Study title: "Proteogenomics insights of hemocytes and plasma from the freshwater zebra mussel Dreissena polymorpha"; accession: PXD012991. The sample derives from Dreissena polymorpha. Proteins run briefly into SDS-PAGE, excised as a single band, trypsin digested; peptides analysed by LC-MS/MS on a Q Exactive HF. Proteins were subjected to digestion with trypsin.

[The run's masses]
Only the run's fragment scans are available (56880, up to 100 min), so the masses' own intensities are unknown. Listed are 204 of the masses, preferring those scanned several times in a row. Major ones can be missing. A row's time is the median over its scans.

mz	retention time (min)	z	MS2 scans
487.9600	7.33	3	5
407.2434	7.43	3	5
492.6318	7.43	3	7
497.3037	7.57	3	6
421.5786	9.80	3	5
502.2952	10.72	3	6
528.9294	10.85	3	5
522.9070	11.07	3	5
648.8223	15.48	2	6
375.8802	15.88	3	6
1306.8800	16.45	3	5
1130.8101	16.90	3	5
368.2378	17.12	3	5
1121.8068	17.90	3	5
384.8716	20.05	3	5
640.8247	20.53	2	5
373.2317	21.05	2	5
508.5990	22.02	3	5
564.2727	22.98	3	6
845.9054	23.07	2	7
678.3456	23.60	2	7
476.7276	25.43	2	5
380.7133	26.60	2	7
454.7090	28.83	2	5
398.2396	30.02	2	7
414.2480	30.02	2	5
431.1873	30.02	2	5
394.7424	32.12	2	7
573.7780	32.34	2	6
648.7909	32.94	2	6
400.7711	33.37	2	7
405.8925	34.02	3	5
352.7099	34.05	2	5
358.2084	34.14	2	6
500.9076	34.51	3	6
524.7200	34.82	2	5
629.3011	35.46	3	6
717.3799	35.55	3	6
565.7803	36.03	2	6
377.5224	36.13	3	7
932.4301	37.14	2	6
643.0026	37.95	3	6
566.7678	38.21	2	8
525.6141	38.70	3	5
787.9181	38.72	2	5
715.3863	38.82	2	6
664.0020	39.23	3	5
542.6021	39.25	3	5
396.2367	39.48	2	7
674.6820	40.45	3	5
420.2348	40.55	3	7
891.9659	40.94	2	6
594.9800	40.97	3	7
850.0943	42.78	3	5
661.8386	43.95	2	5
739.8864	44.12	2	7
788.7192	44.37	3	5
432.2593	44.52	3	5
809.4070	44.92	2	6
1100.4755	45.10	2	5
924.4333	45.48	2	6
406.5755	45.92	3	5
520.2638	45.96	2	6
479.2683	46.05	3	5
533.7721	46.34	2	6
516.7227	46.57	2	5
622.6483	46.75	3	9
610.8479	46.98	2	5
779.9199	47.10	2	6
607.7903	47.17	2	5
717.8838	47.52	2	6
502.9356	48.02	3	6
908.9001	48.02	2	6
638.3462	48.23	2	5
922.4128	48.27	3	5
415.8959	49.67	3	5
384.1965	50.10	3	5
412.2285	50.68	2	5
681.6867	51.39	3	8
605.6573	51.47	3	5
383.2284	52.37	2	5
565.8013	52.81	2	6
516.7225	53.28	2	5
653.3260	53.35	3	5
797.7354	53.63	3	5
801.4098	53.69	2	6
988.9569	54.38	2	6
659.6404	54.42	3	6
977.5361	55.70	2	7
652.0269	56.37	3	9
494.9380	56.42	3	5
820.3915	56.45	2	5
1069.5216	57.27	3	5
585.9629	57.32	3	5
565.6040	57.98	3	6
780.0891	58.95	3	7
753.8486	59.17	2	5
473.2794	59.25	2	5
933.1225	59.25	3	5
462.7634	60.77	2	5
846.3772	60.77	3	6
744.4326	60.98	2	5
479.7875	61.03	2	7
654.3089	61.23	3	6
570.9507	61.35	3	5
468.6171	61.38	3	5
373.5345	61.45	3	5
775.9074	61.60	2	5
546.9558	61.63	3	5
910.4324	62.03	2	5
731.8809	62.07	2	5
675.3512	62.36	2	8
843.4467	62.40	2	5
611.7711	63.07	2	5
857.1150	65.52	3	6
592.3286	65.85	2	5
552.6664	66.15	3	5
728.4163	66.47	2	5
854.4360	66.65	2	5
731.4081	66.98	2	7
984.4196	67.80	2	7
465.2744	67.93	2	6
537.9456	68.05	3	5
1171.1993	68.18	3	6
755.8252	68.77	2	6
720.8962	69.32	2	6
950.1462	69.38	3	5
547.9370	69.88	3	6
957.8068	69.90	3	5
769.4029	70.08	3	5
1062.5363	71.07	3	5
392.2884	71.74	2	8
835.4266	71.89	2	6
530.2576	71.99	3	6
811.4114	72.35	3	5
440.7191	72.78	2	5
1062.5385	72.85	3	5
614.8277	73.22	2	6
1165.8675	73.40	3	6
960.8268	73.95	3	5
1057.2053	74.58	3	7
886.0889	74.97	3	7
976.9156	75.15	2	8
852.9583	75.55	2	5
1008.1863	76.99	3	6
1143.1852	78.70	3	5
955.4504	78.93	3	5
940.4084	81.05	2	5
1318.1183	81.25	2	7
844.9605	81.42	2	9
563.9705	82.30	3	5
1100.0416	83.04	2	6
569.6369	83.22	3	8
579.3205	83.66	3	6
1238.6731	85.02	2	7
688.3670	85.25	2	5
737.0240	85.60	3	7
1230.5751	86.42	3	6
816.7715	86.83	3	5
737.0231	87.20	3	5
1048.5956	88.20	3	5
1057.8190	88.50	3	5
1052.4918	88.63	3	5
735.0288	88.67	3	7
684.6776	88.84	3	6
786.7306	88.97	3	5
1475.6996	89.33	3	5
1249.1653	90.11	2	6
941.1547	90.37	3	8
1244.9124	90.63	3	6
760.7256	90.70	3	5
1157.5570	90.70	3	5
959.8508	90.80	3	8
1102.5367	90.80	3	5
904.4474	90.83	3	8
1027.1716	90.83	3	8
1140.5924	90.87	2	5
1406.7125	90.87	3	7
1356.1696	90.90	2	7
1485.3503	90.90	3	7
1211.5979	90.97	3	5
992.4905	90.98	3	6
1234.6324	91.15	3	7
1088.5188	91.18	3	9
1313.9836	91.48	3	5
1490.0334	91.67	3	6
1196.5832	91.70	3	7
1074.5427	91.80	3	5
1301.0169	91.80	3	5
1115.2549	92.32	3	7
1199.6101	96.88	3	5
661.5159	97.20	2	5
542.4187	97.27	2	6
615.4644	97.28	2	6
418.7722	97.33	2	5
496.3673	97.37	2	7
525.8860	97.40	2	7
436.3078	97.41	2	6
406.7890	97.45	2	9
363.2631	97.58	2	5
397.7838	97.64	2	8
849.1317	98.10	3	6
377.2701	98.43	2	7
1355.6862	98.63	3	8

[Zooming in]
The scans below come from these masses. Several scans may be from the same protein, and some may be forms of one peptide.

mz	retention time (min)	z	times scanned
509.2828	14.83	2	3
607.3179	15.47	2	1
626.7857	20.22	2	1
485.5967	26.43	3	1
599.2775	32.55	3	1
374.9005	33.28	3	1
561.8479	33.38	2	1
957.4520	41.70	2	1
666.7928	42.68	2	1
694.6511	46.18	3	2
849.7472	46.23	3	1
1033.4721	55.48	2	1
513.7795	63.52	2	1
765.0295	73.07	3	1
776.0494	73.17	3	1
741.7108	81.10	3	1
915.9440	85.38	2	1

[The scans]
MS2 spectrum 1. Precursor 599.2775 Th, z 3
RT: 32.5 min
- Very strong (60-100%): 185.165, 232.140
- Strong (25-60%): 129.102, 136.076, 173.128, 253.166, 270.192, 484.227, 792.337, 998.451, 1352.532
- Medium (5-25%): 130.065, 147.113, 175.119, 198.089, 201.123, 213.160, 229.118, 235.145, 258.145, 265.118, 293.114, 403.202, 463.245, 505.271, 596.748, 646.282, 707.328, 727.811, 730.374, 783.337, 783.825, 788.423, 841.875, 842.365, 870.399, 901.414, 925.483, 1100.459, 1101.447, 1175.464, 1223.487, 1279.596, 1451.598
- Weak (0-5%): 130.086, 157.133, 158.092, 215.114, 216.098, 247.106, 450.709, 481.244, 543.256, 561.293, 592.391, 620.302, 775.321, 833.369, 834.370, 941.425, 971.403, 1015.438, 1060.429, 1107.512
Assignment: LVEYVC(cam)NYRDHDGR
Certainty: 0.99
Peaks accounted for: 232.140: y2 | 185.165: a2 | 792.337: y12++ | 136.076: imm Y | 484.227: y4 | 213.160: b2 | 727.811: y11++ | 175.119: y1 | 201.123: internal-VE-CO | 783.337: y12-H2O++ | 265.118: internal-EY-CO | 841.875: y13++ | 646.282: y10++ | 505.271: b4 | 783.825: y12-NH3++ | 596.748: y9++ | 293.114: internal-EY | 1175.464: y9-NH3 | 229.118: internal-VE | 158.092: y1-NH3 | 215.114: y2-NH3 | 1015.438: y8-NH3 | 450.709: y7-H2O++ | 833.369: y13-NH3++

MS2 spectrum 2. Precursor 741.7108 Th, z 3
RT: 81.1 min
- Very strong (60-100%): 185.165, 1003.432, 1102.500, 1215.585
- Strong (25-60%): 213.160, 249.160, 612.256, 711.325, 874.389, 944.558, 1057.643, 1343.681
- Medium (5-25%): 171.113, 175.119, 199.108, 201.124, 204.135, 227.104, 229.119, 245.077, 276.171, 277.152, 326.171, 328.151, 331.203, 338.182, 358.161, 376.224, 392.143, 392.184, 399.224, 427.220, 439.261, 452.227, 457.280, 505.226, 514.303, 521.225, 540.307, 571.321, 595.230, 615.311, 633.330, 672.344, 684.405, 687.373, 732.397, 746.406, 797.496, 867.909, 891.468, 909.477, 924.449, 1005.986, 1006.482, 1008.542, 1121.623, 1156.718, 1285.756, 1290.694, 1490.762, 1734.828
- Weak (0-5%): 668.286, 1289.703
Assignment: VLYIDEFKLVEYVC(cam)NYR
Certainty: 0.99
Peaks accounted for: 185.165: a2 | 1003.432: y7 | 1102.500: y8 | 1215.585: y9 | 213.160: b2 | 874.389: y6 | 612.256: y4 | 711.325: y5 | 1343.681: y10 | 245.077: internal-DE | 276.171: internal-FK | 229.119: internal-ID | 175.119: y1 | 376.224: b3 | 358.161: internal-IDE | 1006.482: y15++ isotope | 521.225: internal-YIDE | 392.184: internal-YID | 392.143: internal-DEF | 201.124: internal-ID-CO | 452.227: y3 | 672.344: y10++ | 1005.986: y15++ | 1008.542: b8 | 867.909: y13++ | 1734.828: y13 | 1121.623: b9 | 505.226: internal-IDEF | 338.182: y2 | 924.449: y14++ | 595.230: y4-NH3
Probable co-eluting peptide: TPEVLFLLGGPGVGK [z=2] - 199.108: b2 | 204.135: y2 | 328.151: b3 | 427.220: b4 | 457.280: y5 | 514.303: y6 | 540.307: b5 | 571.321: y7 | 684.405: y8 | 687.373: b6 | 944.558: y10 | 1057.643: y11 | 1156.718: y12 | 1285.756: y13

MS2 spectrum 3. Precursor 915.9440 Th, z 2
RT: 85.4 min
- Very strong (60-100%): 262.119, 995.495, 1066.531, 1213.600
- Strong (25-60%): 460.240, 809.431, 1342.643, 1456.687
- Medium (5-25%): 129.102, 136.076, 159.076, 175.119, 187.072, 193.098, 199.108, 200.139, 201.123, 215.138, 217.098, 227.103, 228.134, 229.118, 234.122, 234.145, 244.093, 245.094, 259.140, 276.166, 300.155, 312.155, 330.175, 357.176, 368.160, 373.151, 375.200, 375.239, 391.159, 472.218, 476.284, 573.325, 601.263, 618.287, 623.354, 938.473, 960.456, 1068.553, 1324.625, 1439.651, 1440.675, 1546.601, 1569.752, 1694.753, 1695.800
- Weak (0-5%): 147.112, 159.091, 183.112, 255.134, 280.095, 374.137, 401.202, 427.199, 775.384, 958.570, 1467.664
Assignment: FNINEFAGEWFTVTR
Certainty: 0.99
Peaks accounted for: 262.119: b2 | 995.495: y8 | 1066.531: y9 | 1213.600: y10 | 1456.687: y12 | 809.431: y6 | 1342.643: y11 | 175.119: y1 | 187.072: internal-GE | 276.166: y2 | 476.284: y4 | 245.094: b2-NH3 | 244.093: internal-NE | 623.354: y5 | 228.134: internal-NI | 938.473: y7 | 159.076: internal-GE-CO | 391.159: internal-NEF | 357.176: internal-INE | 201.123: internal-TV | 618.287: b5 | 601.263: b5-NH3 | 234.122: a2 | 375.200: b3 | 472.218: b4-NH3 | 200.139: internal-NI-CO | 375.239: y3 | 1324.625: y11-H2O | 373.151: internal-GEW | 259.140: y2-NH3 | 183.112: internal-TV-H2O | 159.091: imm W

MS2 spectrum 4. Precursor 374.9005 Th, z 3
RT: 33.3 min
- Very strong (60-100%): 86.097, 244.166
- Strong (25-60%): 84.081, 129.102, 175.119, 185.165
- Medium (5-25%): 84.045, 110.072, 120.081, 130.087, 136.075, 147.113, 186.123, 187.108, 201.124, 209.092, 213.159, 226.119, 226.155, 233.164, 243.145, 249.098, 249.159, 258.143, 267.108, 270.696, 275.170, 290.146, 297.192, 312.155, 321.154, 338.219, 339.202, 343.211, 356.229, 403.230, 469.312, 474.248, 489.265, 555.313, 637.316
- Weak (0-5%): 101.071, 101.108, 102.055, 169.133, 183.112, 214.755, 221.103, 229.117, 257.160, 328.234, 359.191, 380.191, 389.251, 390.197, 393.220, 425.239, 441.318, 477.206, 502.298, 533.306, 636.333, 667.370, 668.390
Assignment: VLNKIPVDPK
Certainty: 0.99
Peaks accounted for: 86.097: imm L/I | 244.166: y2 | 129.102: y1-H2O | 84.081: imm K-NH3 | 185.165: a2 | 147.113: y1 | 356.229: internal-LNK | 312.155: internal-PVD | 555.313: y5 | 226.155: y2-H2O | 130.087: y1-NH3 | 469.312: internal-LNKI | 213.159: b2 | 359.191: y3 | 668.390: y6 | 425.239: internal-IPVD | 101.108: imm K

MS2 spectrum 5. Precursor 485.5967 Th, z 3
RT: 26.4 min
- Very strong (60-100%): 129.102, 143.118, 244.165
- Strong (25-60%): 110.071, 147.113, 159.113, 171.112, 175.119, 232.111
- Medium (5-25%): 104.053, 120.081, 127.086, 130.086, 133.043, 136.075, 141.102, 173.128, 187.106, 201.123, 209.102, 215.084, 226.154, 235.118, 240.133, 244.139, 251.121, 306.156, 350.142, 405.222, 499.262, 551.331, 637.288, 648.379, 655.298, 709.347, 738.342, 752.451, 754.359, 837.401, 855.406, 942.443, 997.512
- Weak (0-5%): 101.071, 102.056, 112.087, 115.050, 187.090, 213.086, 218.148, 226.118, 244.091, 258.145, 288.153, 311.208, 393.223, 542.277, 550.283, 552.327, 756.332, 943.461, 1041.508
Assignment: GLSVTPDHPHAVPK
Certainty: 0.99
Peaks accounted for: 143.118: a2 | 244.165: y2 | 129.102: y1-H2O | 147.113: y1 | 159.113: internal-SV-CO | 110.071: imm H | 171.112: b2 | 130.086: y1-NH3 | 226.154: y2-H2O | 187.106: internal-SV | 648.379: y6 | 240.133: b3-H2O | 405.222: internal-PHAV | 499.262: y9++ | 173.128: internal-LS-CO | 201.123: internal-LS | 235.118: internal-HP | 997.512: y9 | 209.102: internal-HA | 551.331: y5 | 350.142: internal-PDH | 306.156: internal-PHA | 258.145: b3 | 1041.508: b10 | 213.086: internal-PD | 393.223: y7++ | 288.153: internal-SVT

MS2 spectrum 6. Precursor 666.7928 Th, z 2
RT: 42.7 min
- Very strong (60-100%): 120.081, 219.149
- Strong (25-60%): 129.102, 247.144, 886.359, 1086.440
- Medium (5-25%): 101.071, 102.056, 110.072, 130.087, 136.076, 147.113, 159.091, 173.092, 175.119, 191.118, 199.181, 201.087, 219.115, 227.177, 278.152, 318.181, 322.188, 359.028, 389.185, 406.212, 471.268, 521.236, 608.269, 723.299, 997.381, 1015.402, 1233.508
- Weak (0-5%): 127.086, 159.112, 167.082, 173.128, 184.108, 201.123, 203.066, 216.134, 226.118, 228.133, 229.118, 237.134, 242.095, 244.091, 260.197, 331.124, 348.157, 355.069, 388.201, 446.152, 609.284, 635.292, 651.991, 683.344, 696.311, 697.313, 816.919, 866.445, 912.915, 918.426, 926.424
Assignment: VFAEYDSDQMK
Certainty: 0.99
Peaks accounted for: 120.081: imm F | 219.149: a2 | 129.102: y1-H2O | 247.144: b2 | 1086.440: y9 | 886.359: y7 | 608.269: y5 | 1015.402: y8 | 723.299: y6 | 147.113: y1 | 136.076: imm Y | 389.185: y3-NH3 | 201.087: internal-AE | 318.181: b3 | 191.118: internal-FA-CO | 219.115: internal-FA | 173.092: internal-AE-CO | 130.087: y1-NH3 | 406.212: y3 | 1233.508: y10 | 102.056: imm E | 521.236: y4 | 101.071: imm Q | 278.152: y2 | 348.157: internal-FAE | 446.152: internal-DSDQ | 388.201: y3-H2O | 331.124: internal-SDQ | 203.066: internal-DS | 244.091: internal-DQ

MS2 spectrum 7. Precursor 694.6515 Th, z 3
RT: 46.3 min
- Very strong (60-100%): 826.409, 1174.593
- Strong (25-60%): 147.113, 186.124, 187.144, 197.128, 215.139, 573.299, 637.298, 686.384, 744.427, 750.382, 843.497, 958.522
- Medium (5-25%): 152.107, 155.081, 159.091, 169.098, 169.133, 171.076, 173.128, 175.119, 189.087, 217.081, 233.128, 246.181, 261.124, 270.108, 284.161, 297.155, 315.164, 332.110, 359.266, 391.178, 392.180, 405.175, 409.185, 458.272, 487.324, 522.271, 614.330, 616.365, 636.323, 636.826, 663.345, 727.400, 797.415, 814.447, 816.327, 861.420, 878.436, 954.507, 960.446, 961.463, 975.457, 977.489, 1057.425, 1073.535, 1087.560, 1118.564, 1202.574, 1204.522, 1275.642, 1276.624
Assignment: GKPAQC(cam)ENDGFQIDIM(ox)SR
Certainty: 0.90
Peaks accounted for: 637.298: y5 | 573.299: y5-CH4SO | 686.384: y6-CH4SO | 750.382: y6 | 186.124: b2 | 458.272: y4-CH4SO | 814.447: y7-CH4SO | 175.119: y1 | 233.128: b5-NH3++ | 878.436: y7 | 522.271: y4 | 169.098: b2-NH3 | 409.185: y3 | 861.420: y7-NH3 | 1057.425: b10 | 391.178: y3-H2O

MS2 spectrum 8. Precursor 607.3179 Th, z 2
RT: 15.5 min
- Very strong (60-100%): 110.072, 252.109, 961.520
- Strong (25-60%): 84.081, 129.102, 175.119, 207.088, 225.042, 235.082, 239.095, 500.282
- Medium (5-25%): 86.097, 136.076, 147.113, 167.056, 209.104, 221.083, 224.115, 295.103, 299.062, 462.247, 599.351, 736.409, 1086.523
Assignment: HNPQHVPLDR selected as M+1
Certainty: 0.99
Peaks accounted for: 110.072: imm H | 961.520: y8 | 252.109: b2 | 175.119: y1 | 235.082: b2-NH3 | 500.282: y4 | 736.409: y6 | 86.097: imm L/I | 599.351: y5 | 224.115: a2 | 462.247: b8++

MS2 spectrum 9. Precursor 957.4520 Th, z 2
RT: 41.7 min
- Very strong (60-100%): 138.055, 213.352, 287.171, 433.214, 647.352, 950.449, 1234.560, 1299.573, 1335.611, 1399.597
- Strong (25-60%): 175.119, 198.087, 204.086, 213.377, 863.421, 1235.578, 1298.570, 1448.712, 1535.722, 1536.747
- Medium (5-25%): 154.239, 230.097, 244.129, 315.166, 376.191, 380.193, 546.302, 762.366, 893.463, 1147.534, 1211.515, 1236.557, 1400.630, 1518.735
Assignment: ASGVSLTSNM(ox)STDTLGSNR
Certainty: 0.99
Peaks accounted for: 1234.560: y12-CH4SO | 433.214: y4 | 1335.611: y13-CH4SO | 1399.597: y13 | 287.171: a4 | 647.352: y6 | 1299.573: y12 isotope | 950.449: y9 | 1535.722: y15-CH4SO | 1298.570: y12 | 198.087: b3-H2O | 863.421: y8 | 175.119: y1 | 762.366: y7 | 315.166: b4 | 1211.515: y11 | 1147.534: y11-CH4SO | 546.302: y5 | 376.191: y3 | 244.129: internal-SGV

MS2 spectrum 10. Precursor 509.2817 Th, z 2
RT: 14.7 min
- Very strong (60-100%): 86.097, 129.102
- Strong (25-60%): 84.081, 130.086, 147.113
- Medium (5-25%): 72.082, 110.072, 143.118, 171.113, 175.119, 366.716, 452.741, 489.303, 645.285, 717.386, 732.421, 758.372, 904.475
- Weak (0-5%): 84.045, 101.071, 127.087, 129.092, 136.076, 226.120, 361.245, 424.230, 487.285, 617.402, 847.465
Assignment: LGDDKQTIK
Certainty: 0.99
Peaks accounted for: 86.097: imm L/I | 129.102: y1-H2O | 84.081: imm K-NH3 | 147.113: y1 | 130.086: y1-NH3 | 452.741: y8++ | 904.475: y8 | 366.716: y6++ | 758.372: b7 | 143.118: a2 | 732.421: y6 | 171.113: b2 | 489.303: y4 | 424.230: y7++ | 84.045: imm Q-NH3 | 617.402: y5 | 361.245: y3 | 101.071: imm Q

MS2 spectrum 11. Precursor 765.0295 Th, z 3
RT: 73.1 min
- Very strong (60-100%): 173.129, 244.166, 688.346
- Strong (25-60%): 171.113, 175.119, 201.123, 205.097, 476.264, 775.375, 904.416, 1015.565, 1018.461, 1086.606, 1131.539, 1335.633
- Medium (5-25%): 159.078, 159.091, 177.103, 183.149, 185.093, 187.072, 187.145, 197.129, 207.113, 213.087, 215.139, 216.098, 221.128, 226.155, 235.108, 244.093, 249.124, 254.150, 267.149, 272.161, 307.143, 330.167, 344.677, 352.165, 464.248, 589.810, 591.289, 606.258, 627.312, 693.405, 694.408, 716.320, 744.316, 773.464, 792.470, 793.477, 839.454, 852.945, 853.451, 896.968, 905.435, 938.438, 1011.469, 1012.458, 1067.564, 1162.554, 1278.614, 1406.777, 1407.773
Assignment: GLTFLC(cam)EHGFINESPDMVAR
Certainty: 0.99
Peaks accounted for: 688.346: y6 | 244.166: a3 | 775.375: y7 | 476.264: y4 | 1018.461: y9 | 175.119: y1 | 171.113: b2 | 205.097: internal-GF | 1335.633: y12 | 904.416: y8 | 1131.539: y10 | 221.128: internal-TF-CO | 254.150: b3-H2O | 177.103: internal-GF-CO | 591.289: y5 | 249.124: internal-TF | 1011.469: y17++ | 215.139: internal-LT | 272.161: b3 | 344.677: y6++ | 216.098: internal-NE-CO | 213.087: internal-PD | 187.145: internal-LT-CO | 185.093: internal-SP | 1278.614: y11 | 244.093: internal-NE | 197.129: internal-LT-H2O

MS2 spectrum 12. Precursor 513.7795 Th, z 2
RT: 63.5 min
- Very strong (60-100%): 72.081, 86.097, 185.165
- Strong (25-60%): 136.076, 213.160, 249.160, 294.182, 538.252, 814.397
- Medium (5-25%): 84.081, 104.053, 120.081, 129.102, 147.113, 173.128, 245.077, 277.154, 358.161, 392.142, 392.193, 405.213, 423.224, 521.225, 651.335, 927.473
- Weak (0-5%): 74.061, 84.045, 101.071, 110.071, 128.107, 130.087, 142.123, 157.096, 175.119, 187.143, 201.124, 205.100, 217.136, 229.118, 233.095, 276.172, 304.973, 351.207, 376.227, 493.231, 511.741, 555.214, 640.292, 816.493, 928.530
Relative to scan 2, this peptide measures about 1196.57 Da lighter. The peaks in common include that scan's b2 and b3. Moved by the same mass: scan 2's y10 to 147.113 (y1 here), y13 to 538.252 (y4 here).
Assignment: VLYIDEFK
Certainty: 0.99
Peaks accounted for: 185.165: a2 | 86.097: imm L/I | 72.081: imm V | 814.397: y6 | 136.076: imm Y | 294.182: y2 | 213.160: b2 | 538.252: y4 | 651.335: y5 | 129.102: y1-H2O | 277.154: y2-NH3 | 120.081: imm F | 521.225: y4-NH3 | 245.077: internal-DE | 405.213: y3-H2O | 147.113: y1 | 84.081: imm K-NH3 | 927.473: y7 | 423.224: y3 | 358.161: internal-IDE | 130.087: y1-NH3 | 276.172: y2-H2O | 229.118: internal-ID | 201.124: internal-ID-CO | 84.045: imm E-H2O | 376.227: b3

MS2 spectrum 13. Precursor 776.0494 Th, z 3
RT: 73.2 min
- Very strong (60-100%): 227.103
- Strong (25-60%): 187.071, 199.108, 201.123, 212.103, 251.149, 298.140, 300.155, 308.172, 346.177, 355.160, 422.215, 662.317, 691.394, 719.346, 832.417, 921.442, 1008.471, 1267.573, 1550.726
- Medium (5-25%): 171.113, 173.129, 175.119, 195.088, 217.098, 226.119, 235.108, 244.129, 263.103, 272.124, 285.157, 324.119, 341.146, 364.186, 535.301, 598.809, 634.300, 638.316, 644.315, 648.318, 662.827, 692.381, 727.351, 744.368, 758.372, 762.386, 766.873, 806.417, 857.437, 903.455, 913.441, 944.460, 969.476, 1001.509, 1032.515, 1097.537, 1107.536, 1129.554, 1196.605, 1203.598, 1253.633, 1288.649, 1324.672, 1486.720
Assignment: DAIYSILPSVC(cam)VSPADM(ox)KDTK
Certainty: 0.99
Peaks accounted for: 1008.471: y9 | 187.071: b2 | 300.155: b3 | 1550.726: y14 | 921.442: y8 | 832.417: y15++ | 1267.573: y11 | 1486.720: y14-CH4SO | 857.437: y8-CH4SO | 766.873: y14-H2O++ | 638.316: y5 | 1107.536: y10 | 727.351: y13++ | 1097.537: y20-NH3++

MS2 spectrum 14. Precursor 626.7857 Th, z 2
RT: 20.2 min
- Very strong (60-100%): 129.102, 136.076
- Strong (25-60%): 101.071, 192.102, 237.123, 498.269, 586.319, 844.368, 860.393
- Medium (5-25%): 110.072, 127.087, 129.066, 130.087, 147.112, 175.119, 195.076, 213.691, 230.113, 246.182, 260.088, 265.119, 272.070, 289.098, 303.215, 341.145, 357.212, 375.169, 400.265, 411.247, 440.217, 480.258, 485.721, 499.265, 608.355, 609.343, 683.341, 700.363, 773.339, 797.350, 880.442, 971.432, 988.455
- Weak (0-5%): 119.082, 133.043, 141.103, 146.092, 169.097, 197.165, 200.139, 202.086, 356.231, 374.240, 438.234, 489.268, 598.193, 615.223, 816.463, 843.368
Assignment: YTQC(cam)NPDQVK
Certainty: 0.99
Peaks accounted for: 129.102: y1-H2O | 136.076: imm Y | 586.319: y5 | 237.123: a2 | 860.393: y7 | 101.071: imm Q | 700.363: y6 | 147.112: y1 | 971.432: y8-NH3 | 341.145: internal-PDQ | 265.119: b2 | 130.087: y1-NH3 | 485.721: y8-H2O++ | 988.455: y8 | 375.169: b3-H2O | 246.182: y2 | 357.212: y3-NH3 | 440.217: internal-PDQV | 683.341: y6-NH3 | 374.240: y3 | 489.268: y4 | 843.368: y7-NH3 | 133.043: imm C(cam) | 356.231: y3-H2O

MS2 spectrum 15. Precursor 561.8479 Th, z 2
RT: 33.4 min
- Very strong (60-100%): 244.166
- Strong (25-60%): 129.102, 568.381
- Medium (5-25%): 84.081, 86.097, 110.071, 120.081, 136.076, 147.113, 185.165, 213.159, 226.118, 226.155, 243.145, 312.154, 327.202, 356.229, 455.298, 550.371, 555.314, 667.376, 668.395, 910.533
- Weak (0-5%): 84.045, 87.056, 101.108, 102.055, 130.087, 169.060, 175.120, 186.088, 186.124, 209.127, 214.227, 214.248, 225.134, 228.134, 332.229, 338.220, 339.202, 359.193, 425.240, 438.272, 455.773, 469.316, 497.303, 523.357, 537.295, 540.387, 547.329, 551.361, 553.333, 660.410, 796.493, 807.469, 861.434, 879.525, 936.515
Same neutral mass as scan 4, at another charge and at about the same time. Recurring here: scan 4's b2, y1, y2, y3, y5 and y6.
Assignment: VLNKIPVDPK
Certainty: 0.99
Peaks accounted for: 244.166: y2 | 568.381: b5 | 129.102: y1-H2O | 555.314: y5 | 243.145: internal-NK | 185.165: a2 | 86.097: imm L/I | 226.155: y2-H2O | 147.113: y1 | 84.081: imm K-NH3 | 455.298: b4 | 356.229: internal-LNK | 213.159: b2 | 668.395: y6 | 327.202: b3 | 550.371: b5-H2O | 312.154: internal-PVD | 910.533: y8 | 879.525: b8 | 130.087: y1-NH3 | 551.361: b5-NH3 | 438.272: b4-NH3 | 425.240: internal-IPVD | 101.108: imm K | 796.493: y7 | 359.193: y3 | 553.333: parent-NH3++ | 540.387: a5 | 469.316: internal-LNKI | 87.056: imm N | 228.134: internal-LN | 537.295: y5-H2O | 455.773: y8++

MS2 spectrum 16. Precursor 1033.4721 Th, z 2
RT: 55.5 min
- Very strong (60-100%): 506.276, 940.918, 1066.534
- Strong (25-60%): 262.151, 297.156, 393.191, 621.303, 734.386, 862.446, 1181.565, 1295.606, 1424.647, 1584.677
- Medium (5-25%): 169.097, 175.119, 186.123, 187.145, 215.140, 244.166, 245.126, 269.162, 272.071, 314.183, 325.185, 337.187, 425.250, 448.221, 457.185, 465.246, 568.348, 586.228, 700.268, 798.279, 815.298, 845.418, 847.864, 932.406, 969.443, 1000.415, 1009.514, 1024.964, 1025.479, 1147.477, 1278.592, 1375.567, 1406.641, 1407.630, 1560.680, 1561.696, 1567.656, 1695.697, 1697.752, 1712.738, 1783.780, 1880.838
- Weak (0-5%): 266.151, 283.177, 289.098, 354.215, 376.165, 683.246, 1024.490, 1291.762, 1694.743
Relative to scan 7, this peptide measures about 16.00 Da lighter. The peaks in common include scan 7's b2 and y1. Shifted by that mass: scan 7's y3 to 393.191, y4 to 506.276, y5 to 621.303, y6 to 734.386, y7 to 862.446.
Assignment: GKPAQC(cam)ENDGFQIDIMSR
Certainty: 0.99
Peaks accounted for: 1066.534: y9 | 506.276: y4 | 940.918: y16++ | 1584.677: y13 | 297.156: internal-PAQ | 621.303: y5 | 1295.606: y11 | 393.191: y3 | 862.446: y7 | 1424.647: y12 | 1181.565: y10 | 734.386: y6 | 262.151: y2 | 169.097: b2-NH3 | 186.123: b2 | 932.406: y16-NH3++ | 175.119: y1 | 1695.697: y14-NH3 | 1880.838: y16 | 1783.780: y15 | 1712.738: y14 | 1009.514: y8 | 457.185: internal-PAQC(cam) | 1000.415: b9 | 586.228: internal-PAQC(cam)E | 700.268: internal-PAQC(cam)EN | 337.187: b4-NH3 | 1567.656: y13-NH3 | 1024.964: parent-NH3++ | 465.246: b5-NH3 | 847.864: y14-H2O++ | 1407.630: y12-NH3 | 425.250: internal-KPAQ | 1561.696: b14 isotope | 845.418: y7-NH3 | 1560.680: b14 | 1406.641: y12-H2O | 245.126: y2-NH3 | 289.098: internal-QC(cam) | 354.215: b4 | 266.151: b3-NH3 | 376.165: y3-NH3 | 283.177: b3

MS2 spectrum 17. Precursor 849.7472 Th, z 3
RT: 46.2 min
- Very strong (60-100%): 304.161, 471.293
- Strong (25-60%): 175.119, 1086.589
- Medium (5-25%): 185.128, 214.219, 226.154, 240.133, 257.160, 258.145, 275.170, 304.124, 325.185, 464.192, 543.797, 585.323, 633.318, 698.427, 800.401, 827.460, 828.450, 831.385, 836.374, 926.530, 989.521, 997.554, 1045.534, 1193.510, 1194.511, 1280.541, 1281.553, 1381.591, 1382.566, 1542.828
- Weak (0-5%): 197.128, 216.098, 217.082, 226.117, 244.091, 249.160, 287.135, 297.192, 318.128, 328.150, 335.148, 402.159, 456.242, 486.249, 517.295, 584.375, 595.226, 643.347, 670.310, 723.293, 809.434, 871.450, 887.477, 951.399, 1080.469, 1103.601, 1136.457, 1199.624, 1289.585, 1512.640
Assignment: LDKEVSQAESSDTC(cam)AVENIPVQK
Certainty: 0.99
Peaks accounted for: 471.293: y4 | 827.460: y7 | 258.145: y2-NH3 | 275.170: y2 | 325.185: internal-NIP | 585.323: b5 | 257.160: y2-H2O | 926.530: y8 | 698.427: y6 | 800.401: b7 | 997.554: y9 | 584.375: y5 | 486.249: b4 | 1289.585: b12 | 287.135: internal-SQA | 456.242: internal-VENI | 871.450: b8

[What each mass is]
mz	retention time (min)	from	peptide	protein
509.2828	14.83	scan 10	LGDDKQTIK	Uncharacterized protein (A0A9D4J1D9)
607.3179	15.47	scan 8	HNPQHVPLDR selected as M+1	SEC7 domain-containing protein (A0A9D4RWK6)
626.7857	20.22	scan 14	YTQC(cam)NPDQVK	SEC7 domain-containing protein (A0A9D4RWK6)
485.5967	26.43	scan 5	GLSVTPDHPHAVPK	SEC7 domain-containing protein (A0A9D4RWK6)
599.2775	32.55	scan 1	LVEYVC(cam)NYRDHDGR	Uncharacterized protein (A0A9D4J1D9)
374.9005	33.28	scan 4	VLNKIPVDPK	Uncharacterized protein (A0A9D4J1D9)
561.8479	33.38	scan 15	VLNKIPVDPK	Uncharacterized protein (A0A9D4J1D9)
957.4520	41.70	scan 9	ASGVSLTSNM(ox)STDTLGSNR	SEC7 domain-containing protein (A0A9D4RWK6)
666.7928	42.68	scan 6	VFAEYDSDQMK	Uncharacterized protein (A0A9D4J1D9)
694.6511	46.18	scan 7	GKPAQC(cam)ENDGFQIDIM(ox)SR	Uncharacterized protein (A0A9D4J1D9)
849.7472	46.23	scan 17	LDKEVSQAESSDTC(cam)AVENIPVQK	Uncharacterized protein (A0A9D4J1D9)
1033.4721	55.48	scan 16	GKPAQC(cam)ENDGFQIDIMSR	Uncharacterized protein (A0A9D4J1D9)
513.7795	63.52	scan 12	VLYIDEFK	Uncharacterized protein (A0A9D4J1D9)
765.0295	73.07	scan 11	GLTFLC(cam)EHGFINESPDMVAR	SEC7 domain-containing protein (A0A9D4RWK6)
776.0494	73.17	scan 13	DAIYSILPSVC(cam)VSPADM(ox)KDTK	Uncharacterized protein (A0A9D4J1D9)
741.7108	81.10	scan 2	VLYIDEFKLVEYVC(cam)NYR	Uncharacterized protein (A0A9D4J1D9)
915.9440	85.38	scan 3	FNINEFAGEWFTVTR	Uncharacterized protein (A0A9D4J1D9)

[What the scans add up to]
- Scans 1, 2, 3, 4, 6, 7, 10, 12, 13, 15, 16 and 17: 10 peptides of Uncharacterized protein (DPMN_145644, A0A9D4J1D9). These scans cover residues 60-84, 172-189, 240-262, 295-303, 405-425, 452-462 and 558-579 of its 667 residues.
- Scans 5, 8, 9, 11 and 14: 5 peptides of SEC7 domain-containing protein (DPMN_005176, A0A9D4RWK6). These scans cover residues 459-477, 635-648, 672-691, 765-774 and 996-1005 of its 1136 residues.